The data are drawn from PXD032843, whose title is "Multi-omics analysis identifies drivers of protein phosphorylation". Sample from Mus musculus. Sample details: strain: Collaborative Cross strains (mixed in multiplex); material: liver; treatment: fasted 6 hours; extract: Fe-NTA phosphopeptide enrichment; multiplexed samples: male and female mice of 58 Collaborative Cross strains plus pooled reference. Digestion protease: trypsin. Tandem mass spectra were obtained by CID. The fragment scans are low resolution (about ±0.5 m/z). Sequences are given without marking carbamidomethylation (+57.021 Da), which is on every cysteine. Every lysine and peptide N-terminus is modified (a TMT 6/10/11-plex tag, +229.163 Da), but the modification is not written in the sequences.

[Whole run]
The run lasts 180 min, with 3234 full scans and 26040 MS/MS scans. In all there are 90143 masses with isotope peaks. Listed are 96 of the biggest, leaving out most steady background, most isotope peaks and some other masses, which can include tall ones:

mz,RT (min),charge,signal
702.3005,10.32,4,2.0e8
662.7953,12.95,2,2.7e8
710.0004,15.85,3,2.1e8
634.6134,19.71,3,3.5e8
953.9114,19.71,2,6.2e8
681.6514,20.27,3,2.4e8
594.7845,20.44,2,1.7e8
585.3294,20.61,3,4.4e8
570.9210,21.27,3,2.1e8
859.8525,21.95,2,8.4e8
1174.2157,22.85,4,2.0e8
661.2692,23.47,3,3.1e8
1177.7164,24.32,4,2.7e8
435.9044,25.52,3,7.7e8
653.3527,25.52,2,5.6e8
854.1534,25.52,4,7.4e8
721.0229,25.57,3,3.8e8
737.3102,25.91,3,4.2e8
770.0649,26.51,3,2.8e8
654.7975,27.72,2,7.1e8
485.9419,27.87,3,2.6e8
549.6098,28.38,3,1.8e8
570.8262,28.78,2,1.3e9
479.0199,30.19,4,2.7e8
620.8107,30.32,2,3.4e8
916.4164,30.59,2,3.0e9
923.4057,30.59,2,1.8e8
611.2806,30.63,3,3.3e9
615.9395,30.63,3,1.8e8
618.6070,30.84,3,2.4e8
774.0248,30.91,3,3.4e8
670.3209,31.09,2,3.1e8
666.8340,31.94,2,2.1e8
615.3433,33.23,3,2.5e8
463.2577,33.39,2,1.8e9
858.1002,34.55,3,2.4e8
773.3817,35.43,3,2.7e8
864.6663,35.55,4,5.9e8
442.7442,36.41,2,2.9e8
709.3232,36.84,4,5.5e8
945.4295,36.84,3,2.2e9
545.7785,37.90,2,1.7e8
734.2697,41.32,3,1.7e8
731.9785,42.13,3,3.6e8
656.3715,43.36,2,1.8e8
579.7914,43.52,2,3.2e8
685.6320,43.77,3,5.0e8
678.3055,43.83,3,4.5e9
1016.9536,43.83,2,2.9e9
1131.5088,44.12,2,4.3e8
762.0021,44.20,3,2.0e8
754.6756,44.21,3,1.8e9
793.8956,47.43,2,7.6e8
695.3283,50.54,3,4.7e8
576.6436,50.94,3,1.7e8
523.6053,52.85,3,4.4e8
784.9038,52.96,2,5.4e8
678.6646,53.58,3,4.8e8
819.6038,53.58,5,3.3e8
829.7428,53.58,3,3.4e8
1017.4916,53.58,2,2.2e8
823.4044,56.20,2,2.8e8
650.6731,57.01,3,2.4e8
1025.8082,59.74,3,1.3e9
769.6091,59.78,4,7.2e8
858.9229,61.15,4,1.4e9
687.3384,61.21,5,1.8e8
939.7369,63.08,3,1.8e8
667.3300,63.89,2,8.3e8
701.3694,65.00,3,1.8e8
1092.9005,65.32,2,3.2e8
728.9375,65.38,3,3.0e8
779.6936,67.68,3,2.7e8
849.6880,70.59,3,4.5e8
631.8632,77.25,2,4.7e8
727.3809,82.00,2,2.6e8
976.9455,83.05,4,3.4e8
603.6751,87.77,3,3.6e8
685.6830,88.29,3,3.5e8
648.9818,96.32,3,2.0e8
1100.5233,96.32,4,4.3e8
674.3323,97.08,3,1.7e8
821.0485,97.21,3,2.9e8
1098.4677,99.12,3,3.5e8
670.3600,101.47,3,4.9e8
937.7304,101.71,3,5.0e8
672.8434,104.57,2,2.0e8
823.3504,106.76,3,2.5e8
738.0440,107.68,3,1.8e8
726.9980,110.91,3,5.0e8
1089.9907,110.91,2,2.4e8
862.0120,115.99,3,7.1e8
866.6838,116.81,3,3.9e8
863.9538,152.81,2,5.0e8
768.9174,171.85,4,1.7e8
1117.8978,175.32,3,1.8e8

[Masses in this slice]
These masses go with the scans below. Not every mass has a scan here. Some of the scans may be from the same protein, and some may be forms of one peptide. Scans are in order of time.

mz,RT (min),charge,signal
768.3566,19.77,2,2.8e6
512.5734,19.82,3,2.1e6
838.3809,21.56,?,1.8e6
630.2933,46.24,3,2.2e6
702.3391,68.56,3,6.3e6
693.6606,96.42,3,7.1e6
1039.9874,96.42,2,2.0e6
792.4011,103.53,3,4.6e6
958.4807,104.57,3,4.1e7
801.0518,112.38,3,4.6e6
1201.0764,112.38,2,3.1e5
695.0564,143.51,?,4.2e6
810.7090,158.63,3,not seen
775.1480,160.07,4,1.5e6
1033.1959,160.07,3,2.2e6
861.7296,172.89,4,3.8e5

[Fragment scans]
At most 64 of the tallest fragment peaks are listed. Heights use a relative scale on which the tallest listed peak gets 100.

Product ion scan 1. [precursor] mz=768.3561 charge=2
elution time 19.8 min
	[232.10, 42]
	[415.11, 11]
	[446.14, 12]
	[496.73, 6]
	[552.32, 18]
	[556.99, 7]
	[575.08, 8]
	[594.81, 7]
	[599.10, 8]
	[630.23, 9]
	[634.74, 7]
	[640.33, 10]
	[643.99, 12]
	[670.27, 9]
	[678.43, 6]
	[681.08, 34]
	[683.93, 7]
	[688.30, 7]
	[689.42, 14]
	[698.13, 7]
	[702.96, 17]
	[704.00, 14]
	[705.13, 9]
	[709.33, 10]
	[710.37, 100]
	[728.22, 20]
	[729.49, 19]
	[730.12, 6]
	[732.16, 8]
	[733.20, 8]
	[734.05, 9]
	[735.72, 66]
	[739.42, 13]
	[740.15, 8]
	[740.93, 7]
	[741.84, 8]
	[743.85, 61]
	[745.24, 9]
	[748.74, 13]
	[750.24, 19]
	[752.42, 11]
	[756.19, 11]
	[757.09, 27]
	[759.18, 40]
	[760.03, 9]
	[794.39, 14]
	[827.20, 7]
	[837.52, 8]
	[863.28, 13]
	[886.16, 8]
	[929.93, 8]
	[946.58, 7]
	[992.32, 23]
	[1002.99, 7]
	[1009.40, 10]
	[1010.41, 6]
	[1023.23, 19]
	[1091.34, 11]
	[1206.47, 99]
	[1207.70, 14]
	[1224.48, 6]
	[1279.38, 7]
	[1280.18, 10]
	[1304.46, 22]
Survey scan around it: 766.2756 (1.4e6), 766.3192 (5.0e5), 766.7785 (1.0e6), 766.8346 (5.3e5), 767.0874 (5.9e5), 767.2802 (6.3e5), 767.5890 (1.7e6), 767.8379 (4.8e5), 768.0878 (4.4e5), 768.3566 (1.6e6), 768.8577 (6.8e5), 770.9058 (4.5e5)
Candidates:
* GQHELS[Phospho]EVDGR | 0.99
From: Desmoglein-2 (Dsg2, O55111)
Identified fragments: 232.10 -> y2, 446.14 -> y4, 575.08 -> y5, 415.11 -> b2, 552.32 -> b3, 794.39 -> b5, 1304.46 -> b9, 496.73 -> b7-98(2+), 1206.47 -> b9-98, 759.18 -> p-18(2+)

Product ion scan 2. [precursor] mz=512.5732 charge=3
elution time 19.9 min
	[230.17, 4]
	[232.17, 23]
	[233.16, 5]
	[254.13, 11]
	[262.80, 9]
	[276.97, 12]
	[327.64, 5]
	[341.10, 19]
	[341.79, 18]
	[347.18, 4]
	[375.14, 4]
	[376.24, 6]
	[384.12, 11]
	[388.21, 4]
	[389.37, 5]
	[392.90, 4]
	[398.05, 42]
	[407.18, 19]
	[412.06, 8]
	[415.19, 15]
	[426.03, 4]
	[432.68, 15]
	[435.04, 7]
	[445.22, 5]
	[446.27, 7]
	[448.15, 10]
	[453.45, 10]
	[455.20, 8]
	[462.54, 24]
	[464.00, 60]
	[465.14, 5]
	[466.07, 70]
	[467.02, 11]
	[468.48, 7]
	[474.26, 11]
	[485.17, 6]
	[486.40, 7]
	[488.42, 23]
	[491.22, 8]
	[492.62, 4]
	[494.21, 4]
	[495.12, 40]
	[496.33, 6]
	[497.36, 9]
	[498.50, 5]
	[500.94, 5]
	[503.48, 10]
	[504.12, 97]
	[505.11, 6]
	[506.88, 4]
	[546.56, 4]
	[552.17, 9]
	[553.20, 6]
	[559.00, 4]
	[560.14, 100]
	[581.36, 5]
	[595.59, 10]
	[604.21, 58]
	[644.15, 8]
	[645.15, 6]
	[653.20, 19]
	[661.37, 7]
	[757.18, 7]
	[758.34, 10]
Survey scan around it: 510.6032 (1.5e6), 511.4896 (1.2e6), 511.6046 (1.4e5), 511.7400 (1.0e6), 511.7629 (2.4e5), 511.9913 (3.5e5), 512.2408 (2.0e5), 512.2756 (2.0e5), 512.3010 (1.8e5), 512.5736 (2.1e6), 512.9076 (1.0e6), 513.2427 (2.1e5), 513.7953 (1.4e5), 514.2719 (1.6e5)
The same neutral mass as scan 1, in a different charge state and at about the same time. The peaks in common include that scan's b2, y2 and y4.
Candidates:
* GQHELS[Phospho]EVDGR | 0.99
From: Desmoglein-2 (Dsg2, O55111)
Identified fragments: 232.17 -> y2, 347.18 -> y3, 446.27 -> y4, 415.19 -> b2, 276.97 -> b3(2+), 341.10 -> b4(2+), 398.05 -> b5(2+), 595.59 -> b8(2+), 546.56 -> b8-98(2+), 604.21 -> b9-98(2+)

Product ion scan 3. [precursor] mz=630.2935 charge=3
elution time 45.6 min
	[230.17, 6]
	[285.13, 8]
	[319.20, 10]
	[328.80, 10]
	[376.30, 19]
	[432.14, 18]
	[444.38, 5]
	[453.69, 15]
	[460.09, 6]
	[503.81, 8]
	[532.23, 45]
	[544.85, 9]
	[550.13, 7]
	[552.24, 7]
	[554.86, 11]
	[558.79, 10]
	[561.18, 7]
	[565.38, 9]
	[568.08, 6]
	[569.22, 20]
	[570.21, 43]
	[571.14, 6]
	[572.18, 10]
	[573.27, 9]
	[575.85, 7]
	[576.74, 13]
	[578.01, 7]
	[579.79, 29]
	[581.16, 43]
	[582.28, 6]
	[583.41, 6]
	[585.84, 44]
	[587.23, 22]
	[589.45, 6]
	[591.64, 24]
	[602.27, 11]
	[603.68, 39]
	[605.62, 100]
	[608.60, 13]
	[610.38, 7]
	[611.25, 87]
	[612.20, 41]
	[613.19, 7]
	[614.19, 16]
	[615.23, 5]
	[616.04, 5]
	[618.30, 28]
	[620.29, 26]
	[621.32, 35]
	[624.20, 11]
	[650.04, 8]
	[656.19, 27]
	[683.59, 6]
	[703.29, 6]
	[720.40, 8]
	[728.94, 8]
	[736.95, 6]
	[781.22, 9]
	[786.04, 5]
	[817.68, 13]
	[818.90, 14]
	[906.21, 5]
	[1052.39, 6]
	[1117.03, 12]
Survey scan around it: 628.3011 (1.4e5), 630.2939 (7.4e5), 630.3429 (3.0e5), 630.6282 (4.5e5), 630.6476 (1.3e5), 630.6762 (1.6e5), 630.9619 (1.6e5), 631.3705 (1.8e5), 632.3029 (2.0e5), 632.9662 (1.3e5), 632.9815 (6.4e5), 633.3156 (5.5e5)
Candidates:
* SS[Phospho]PSLSDSYSHLSGR | 0.80
* S[Phospho]SPSLSDSYSHLSGR | 0.10
* SSPS[Phospho]LSDSYSHLSGR | 0.05
From: GRB10-interacting GYF protein 1 (Gigyf1, Q99MR1)
Identified fragments, assuming the first: 319.20 -> y3, 432.14 -> y4, 569.22 -> y5, 285.13 -> y5(2+), 656.19 -> y6, 328.80 -> y6(2+), 906.21 -> y8, 453.69 -> y8(2+), 554.86 -> y10(2+), 611.25 -> y11(2+), 703.29 -> y13(2+), 581.16 -> b3, 781.22 -> b5, 786.04 -> b12(2+), 552.24 -> y5-17, 602.27 -> y11-18(2+), 570.21 -> b4-98, 1052.39 -> b8-18, 720.40 -> b11-18(2+), 736.95 -> b12-98(2+), 624.20 -> p-18(3+), 571.14 -> b4-98 13C, 582.28 -> b3 13C

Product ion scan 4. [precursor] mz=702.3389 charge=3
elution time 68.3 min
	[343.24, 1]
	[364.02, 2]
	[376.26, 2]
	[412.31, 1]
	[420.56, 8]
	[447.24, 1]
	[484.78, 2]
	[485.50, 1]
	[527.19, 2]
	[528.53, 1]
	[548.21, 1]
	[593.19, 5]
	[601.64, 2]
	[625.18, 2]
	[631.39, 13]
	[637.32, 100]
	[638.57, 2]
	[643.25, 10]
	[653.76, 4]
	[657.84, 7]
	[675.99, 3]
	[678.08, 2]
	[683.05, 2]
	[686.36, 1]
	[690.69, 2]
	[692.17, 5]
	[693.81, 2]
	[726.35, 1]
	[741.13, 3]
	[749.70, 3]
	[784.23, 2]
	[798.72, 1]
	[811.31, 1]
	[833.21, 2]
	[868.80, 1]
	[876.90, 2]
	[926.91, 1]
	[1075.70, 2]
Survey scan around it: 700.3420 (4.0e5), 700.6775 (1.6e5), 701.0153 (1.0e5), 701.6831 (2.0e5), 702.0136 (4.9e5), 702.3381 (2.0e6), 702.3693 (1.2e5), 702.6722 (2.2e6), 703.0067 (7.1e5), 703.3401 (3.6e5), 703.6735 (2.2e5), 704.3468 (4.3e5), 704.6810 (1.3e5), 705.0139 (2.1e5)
Candidates:
* IS[Phospho]DS[Phospho]ESEELPKPR | 0.70
* IS[Phospho]DSES[Phospho]EELPKPR | 0.20
From: Protein IWS1 homolog (Iws1, Q8C1D8)
Identified fragments, assuming the first: 364.02 -> y4(2+), 420.56 -> y5(2+), 593.19 -> y8(2+), 657.84 -> y9(2+), 741.13 -> y10(2+), 692.17 -> y10-98(2+), 749.70 -> y11-98(2+), 833.21 -> y12-98(2+)

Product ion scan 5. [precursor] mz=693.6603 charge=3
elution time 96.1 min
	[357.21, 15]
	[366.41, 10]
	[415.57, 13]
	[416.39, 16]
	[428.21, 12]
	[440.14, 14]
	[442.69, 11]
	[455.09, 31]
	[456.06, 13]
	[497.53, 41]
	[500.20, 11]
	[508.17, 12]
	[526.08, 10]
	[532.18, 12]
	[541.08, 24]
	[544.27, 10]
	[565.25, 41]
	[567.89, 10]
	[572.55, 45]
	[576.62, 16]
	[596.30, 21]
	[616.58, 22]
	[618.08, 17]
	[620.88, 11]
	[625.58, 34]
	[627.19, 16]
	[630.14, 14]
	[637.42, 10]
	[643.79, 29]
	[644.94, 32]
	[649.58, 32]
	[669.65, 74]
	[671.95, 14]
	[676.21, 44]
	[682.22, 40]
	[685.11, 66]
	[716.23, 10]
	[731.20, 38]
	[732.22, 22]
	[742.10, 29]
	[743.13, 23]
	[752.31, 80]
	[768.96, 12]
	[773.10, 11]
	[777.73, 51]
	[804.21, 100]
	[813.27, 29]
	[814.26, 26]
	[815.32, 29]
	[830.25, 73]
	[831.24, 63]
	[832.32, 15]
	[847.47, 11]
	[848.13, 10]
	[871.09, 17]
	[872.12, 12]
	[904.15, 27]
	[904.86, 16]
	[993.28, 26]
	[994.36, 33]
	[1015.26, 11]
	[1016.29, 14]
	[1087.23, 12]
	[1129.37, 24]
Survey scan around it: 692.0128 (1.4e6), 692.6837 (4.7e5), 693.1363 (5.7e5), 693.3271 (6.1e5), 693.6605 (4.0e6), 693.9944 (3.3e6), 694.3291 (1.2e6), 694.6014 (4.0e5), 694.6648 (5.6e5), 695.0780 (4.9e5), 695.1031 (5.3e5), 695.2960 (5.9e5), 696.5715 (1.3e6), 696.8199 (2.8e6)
Candidates:
* DCLLVYSQEDTAS[Phospho]LR | 0.95
From: Desmoglein-2 (Dsg2, O55111)
Identified fragments: 455.09 -> y3, 526.08 -> y4, 627.19 -> y5, 742.10 -> y6, 871.09 -> y7, 500.20 -> y8(2+), 618.08 -> b3, 830.25 -> b5, 993.28 -> b6, 541.08 -> b7(2+), 669.65 -> b9(2+), 777.73 -> b11(2+), 682.22 -> y12-98(2+), 847.47 -> b13-98(2+), 625.58 -> y10(2+) or y11-98(2+), 731.20 -> b4 or y12(2+), 872.12 -> y7 13C

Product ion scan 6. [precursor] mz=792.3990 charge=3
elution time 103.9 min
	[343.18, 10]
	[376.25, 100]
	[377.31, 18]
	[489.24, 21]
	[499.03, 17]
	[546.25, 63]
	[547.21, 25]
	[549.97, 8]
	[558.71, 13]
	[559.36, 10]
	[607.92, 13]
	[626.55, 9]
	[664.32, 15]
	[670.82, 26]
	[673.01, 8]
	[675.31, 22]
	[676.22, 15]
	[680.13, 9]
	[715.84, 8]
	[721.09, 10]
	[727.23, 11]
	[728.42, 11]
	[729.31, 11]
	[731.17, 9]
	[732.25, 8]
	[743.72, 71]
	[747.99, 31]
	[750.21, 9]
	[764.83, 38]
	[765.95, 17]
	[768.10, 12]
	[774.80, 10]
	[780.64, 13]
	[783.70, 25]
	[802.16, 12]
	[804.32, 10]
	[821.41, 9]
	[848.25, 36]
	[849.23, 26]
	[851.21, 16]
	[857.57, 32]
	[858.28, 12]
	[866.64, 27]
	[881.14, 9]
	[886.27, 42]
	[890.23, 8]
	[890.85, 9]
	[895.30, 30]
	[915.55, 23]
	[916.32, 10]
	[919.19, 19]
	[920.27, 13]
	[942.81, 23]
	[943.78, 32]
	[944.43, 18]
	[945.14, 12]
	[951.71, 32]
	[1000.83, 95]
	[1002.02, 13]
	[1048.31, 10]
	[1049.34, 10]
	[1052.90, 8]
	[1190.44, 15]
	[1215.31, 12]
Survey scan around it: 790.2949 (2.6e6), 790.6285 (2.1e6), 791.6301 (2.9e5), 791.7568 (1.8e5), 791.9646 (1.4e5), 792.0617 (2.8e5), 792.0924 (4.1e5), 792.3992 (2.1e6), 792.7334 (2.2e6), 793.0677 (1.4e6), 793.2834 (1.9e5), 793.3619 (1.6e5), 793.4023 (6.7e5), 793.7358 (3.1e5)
Candidates:
* ISS[Phospho]PPGPPGDLEDEEGLK | 0.75
* IS[Phospho]SPPGPPGDLEDEEGLK | 0.25
From: GRB10-interacting GYF protein 1 (Gigyf1, Q99MR1)
Identified fragments, assuming the first: 376.25 -> y1, 489.24 -> y2, 546.25 -> y3, 675.31 -> y4, 804.32 -> y5, 1048.31 -> y7, 715.84 -> y11(2+), 764.83 -> y12(2+), 343.18 -> b1, 848.25 -> b6, 607.92 -> b10(2+), 664.32 -> b11(2+), 915.55 -> b15(2+), 943.78 -> b16(2+), 1000.83 -> b17(2+), 944.43 -> b8-98, 558.71 -> b10-98(2+), 951.71 -> b17-98(2+), 377.31 -> y1 13C, 547.21 -> y3 13C

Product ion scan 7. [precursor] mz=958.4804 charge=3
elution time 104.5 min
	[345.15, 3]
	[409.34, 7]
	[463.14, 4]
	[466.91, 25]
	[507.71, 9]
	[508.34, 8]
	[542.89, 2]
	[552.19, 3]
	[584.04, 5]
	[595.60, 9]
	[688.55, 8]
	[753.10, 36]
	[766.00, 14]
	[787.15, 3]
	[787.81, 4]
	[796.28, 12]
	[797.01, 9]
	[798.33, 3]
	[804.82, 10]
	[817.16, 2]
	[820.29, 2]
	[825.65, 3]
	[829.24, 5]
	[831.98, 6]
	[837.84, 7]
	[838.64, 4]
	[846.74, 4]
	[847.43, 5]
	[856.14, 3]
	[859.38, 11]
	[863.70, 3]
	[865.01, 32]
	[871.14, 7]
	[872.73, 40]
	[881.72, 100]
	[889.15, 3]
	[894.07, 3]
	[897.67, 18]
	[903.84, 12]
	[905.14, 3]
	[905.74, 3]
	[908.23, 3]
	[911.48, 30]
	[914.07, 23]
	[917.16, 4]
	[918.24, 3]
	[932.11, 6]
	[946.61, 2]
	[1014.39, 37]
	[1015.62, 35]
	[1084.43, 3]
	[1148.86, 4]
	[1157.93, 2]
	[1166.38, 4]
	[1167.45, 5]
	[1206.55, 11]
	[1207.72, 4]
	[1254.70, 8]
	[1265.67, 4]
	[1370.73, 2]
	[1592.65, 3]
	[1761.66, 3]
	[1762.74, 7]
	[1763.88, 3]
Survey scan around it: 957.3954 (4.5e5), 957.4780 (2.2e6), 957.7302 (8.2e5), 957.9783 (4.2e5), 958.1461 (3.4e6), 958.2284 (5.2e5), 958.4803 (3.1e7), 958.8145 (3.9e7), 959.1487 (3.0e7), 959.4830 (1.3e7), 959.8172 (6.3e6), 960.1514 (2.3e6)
Candidates:
* DKDDQEWESTS[Phospho]PPKPTVF | 0.75
* DKDDQEWEST[Phospho]SPPKPTVF | 0.15
* DKDDQEWES[Phospho]TSPPKPTVF | 0.10
From: Death-associated protein 1 (Dap, Q91XC8)
Identified fragments, assuming the first: 463.14 -> y4, 1014.39 -> y7, 507.71 -> y7(2+), 345.15 -> b1, 409.34 -> b3(2+), 466.91 -> b4(2+), 595.60 -> b6(2+), 688.55 -> b7(2+), 753.10 -> b8(2+), 796.28 -> b9(2+), 1206.55 -> b14(2+), 804.82 -> b14(3+), 1254.70 -> b15(2+), 903.84 -> b17(3+), 881.72 -> b11-98(2+), 897.67 -> b17-18(3+)

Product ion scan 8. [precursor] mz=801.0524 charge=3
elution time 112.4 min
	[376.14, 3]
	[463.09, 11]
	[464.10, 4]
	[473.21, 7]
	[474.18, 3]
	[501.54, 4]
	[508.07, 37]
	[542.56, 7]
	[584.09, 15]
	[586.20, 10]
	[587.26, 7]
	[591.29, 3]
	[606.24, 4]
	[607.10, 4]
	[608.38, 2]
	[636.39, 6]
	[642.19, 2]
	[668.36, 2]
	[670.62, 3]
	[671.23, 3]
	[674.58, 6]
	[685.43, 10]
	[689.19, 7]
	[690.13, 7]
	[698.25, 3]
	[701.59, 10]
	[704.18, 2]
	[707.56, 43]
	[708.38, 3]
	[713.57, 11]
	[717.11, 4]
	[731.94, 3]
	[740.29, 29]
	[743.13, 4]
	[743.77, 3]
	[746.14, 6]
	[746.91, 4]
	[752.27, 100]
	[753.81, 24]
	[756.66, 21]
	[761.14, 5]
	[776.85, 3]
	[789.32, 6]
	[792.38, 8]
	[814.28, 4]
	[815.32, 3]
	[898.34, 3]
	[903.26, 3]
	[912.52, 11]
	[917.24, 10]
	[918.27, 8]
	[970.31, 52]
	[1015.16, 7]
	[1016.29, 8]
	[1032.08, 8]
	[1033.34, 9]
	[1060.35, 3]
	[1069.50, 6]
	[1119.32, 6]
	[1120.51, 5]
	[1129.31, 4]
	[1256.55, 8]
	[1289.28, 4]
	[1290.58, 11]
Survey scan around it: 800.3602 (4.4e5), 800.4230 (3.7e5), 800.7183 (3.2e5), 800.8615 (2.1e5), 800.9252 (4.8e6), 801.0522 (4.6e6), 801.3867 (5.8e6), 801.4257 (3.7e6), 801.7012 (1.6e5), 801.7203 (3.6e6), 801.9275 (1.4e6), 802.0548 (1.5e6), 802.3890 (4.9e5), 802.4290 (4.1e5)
Candidates:
* DDQEWESTS[Phospho]PPKPTVF | 0.95
From: Death-associated protein 1 (Dap, Q91XC8)
Identified fragments: 463.09 -> y4, 917.24 -> y6, 508.07 -> y7(2+), 591.29 -> y8(2+), 717.11 -> b4, 903.26 -> b5, 1032.08 -> b6, 1119.32 -> b7, 970.31 -> b12(2+), 1015.16 -> b6-17, 1289.28 -> b9-98, 1069.50 -> b15-98(2+), 464.10 -> y4 13C, 1120.51 -> b7 13C

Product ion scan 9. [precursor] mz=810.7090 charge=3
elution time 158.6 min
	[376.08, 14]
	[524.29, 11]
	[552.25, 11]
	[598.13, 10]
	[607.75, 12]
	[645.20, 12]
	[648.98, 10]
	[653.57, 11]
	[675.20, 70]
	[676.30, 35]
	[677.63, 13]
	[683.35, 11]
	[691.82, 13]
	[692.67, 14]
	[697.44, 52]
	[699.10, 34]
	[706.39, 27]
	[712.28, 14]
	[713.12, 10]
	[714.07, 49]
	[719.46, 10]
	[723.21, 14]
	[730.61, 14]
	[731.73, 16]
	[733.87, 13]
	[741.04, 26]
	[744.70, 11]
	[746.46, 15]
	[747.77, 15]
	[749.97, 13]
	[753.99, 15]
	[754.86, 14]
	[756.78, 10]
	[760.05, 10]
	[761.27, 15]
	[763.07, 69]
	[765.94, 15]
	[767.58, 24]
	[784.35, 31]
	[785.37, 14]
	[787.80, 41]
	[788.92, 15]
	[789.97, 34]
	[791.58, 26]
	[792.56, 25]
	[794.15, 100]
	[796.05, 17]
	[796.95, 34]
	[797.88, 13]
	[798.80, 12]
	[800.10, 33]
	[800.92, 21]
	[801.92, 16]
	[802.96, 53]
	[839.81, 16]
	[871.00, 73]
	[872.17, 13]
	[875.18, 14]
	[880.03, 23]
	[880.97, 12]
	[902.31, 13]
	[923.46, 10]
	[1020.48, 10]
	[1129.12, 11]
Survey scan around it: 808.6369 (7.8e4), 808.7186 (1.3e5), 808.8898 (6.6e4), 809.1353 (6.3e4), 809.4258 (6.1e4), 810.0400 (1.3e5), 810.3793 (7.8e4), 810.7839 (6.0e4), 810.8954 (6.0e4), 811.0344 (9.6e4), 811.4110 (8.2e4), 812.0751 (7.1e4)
Candidates: unidentified

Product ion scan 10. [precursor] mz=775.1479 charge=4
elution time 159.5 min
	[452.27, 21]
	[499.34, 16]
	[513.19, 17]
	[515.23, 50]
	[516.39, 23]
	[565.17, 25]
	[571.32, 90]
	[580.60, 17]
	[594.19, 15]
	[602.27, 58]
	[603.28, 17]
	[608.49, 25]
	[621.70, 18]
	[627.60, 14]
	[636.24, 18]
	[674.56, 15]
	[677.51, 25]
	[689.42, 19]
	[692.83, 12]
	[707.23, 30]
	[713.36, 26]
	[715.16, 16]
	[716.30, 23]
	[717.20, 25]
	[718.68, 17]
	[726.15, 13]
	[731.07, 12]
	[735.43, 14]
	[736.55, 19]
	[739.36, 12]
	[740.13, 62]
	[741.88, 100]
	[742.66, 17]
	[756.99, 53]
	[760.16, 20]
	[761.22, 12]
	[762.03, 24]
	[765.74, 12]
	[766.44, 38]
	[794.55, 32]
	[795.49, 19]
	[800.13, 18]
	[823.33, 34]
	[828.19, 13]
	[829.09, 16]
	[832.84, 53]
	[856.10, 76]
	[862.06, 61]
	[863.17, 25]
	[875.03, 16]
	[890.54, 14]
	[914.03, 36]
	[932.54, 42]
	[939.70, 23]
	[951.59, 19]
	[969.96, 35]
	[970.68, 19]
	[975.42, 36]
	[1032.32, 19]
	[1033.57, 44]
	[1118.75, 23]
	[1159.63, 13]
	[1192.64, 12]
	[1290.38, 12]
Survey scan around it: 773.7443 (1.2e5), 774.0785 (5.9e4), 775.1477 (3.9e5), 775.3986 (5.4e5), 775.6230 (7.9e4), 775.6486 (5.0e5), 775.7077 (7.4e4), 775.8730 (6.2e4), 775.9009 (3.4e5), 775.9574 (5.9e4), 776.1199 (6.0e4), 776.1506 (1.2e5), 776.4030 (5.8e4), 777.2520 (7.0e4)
Relative to scan 8, the neutral mass is about 696.43 Da heavier. Shared peaks include scan 8's b4, b6 and b12(2+). Moved by the same mass, divided by the ion's charge: that scan's y4 to 1159.63 (y11 here), y7(2+) to 856.10 (y14(2+) here), y8(2+) to 939.70 (y15(2+) here).
Candidates:
* DDQEWESTS[Phospho]PPKPTVFISGVIAR | 0.80
* another sequence or form | 0.20
From: Death-associated protein 1 (Dap, Q91XC8), if the peptide is right
Identified fragments: 515.23 -> y5, 602.27 -> y6, 715.16 -> y7, 1159.63 -> y11, 580.60 -> y11(2+), 856.10 -> y14(2+), 939.70 -> y15(2+), 1033.57 -> y17(2+), 794.55 -> y19(3+), 717.20 -> b4, 1032.32 -> b6, 969.96 -> b12(2+), 1118.75 -> b15(2+), 890.54 -> y15-98(2+), 571.32 -> y14(3+) or y11-18(2+), 516.39 -> y5 13C, 603.28 -> y6 13C

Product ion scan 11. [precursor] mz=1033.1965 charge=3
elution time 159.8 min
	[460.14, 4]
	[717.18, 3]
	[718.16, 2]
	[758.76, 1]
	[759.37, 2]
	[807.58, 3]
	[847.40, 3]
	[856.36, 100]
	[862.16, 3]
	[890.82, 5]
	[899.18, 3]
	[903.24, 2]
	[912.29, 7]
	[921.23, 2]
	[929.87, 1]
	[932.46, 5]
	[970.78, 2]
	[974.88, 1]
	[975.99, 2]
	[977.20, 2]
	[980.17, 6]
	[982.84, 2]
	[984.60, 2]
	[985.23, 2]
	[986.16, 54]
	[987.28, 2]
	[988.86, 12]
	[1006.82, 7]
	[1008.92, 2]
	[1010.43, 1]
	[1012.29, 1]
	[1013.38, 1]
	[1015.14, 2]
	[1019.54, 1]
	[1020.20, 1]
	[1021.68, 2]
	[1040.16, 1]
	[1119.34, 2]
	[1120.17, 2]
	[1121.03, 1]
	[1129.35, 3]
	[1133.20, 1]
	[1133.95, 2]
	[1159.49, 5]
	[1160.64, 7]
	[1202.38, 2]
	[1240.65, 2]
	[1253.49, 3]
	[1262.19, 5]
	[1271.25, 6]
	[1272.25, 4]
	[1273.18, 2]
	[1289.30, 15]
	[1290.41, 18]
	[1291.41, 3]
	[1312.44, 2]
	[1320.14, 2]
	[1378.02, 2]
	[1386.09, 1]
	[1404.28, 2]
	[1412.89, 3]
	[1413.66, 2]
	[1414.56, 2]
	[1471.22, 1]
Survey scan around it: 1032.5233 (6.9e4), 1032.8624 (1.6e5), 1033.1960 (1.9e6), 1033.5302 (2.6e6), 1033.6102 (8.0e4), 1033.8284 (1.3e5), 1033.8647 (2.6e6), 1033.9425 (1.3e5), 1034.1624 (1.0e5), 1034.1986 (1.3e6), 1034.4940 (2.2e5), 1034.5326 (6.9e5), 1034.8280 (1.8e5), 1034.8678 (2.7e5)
Relative to scan 8, the neutral mass is about 696.43 Da heavier. Recurring here: scan 8's b4 and b5. Moved by the same mass, divided by the ion's charge: that scan's y4 to 1159.49 (y11 here), y7(2+) to 856.36 (y14(2+) here).
Candidates:
* DDQEWESTS[Phospho]PPKPTVFISGVIAR | 0.80
* DDQEWEST[Phospho]SPPKPTVFISGVIAR | 0.10
* DDQEWES[Phospho]TSPPKPTVFISGVIAR | 0.05
From: Death-associated protein 1 (Dap, Q91XC8)
Identified fragments, assuming the first: 1159.49 -> y11, 807.58 -> y13(2+), 856.36 -> y14(2+), 460.14 -> b2, 717.18 -> b4, 903.24 -> b5, 984.60 -> y17-98(2+), 1289.30 -> b9-98, 1378.02 -> b21-98(2+), 718.16 -> b4 13C

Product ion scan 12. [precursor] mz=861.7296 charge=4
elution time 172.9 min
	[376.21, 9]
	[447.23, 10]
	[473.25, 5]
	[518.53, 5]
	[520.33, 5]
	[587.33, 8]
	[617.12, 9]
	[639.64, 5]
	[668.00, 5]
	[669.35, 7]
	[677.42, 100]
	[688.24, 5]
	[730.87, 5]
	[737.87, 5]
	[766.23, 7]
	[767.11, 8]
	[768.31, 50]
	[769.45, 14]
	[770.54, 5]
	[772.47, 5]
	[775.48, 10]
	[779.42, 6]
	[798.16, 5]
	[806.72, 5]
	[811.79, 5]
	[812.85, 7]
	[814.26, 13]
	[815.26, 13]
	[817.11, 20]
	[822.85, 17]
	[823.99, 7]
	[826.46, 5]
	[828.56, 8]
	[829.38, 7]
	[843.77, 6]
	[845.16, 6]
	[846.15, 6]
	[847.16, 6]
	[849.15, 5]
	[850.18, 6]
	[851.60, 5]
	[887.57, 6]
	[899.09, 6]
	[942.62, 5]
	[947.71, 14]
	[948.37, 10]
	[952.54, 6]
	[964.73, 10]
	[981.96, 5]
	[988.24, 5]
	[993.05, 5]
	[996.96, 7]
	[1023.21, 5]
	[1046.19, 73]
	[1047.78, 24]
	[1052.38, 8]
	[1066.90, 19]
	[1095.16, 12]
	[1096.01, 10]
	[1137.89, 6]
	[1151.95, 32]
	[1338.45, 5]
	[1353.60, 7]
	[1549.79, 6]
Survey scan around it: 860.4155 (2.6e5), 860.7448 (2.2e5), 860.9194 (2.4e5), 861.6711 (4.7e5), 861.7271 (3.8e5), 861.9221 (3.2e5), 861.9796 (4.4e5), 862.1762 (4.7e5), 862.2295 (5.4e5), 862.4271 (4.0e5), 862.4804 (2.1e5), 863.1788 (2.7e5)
Candidates:
* LLQQQQATNVPVPPAPSS[Phospho]PPPLWAGLAK | 0.75
* LLQQQQATNVPVPPAPS[Phospho]SPPPLWAGLAK | 0.10
From: GRB10-interacting GYF protein 1 (Gigyf1, Q99MR1)
Identified fragments, assuming the first: 376.21 -> y1, 447.23 -> y2, 617.12 -> y4, 688.24 -> y5, 767.11 -> y12(2+), 1046.19 -> y18(2+), 1353.60 -> b10, 677.42 -> b10(2+), 1549.79 -> b12, 775.48 -> b12(2+), 996.96 -> y18-98(2+), 947.71 -> b16-18(2+) or y16(2+)

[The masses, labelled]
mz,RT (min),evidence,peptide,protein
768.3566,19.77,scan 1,GQHELS[Phospho]EVDGR,Dsg2
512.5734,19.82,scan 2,GQHELS[Phospho]EVDGR,Dsg2
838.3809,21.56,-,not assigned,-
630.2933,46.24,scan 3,SS[Phospho]PSLSDSYSHLSGR (site uncertain),Gigyf1
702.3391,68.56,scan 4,IS[Phospho]DS[Phospho]ESEELPKPR (site uncertain),Iws1
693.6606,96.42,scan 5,DCLLVYSQEDTAS[Phospho]LR,Dsg2
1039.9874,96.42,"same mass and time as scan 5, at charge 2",DCLLVYSQEDTAS[Phospho]LR,Dsg2
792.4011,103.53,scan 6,ISS[Phospho]PPGPPGDLEDEEGLK (site uncertain),Gigyf1
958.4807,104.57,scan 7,DKDDQEWESTS[Phospho]PPKPTVF (site uncertain),Dap
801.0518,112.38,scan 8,DDQEWESTS[Phospho]PPKPTVF,Dap
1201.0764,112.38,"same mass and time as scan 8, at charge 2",DDQEWESTS[Phospho]PPKPTVF,Dap
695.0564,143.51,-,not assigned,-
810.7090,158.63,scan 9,not assigned,-
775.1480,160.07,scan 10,DDQEWESTS[Phospho]PPKPTVFISGVIAR (uncertain),"Dap, if the peptide is right"
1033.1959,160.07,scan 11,DDQEWESTS[Phospho]PPKPTVFISGVIAR (site uncertain),Dap
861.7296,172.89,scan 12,LLQQQQATNVPVPPAPSS[Phospho]PPPLWAGLAK (site uncertain),Gigyf1

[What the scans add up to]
- Scans 1, 2 and 5: 2 peptides of Desmoglein-2 (Dsg2, O55111). These scans cover residues 713-723 and 798-812 of its 1122 residues.
- Scans 3, 6 and 12: 3 peptides of GRB10-interacting GYF protein 1 (Gigyf1, Q99MR1). These scans cover residues 411-428, 739-766 and 863-877 of its 1044 residues.
- Scans 7, 8 and 11: 3 peptides of Death-associated protein 1 (Dap, Q91XC8). These scans cover residues 41-65 of its 102 residues. Scan 10 may belong here too.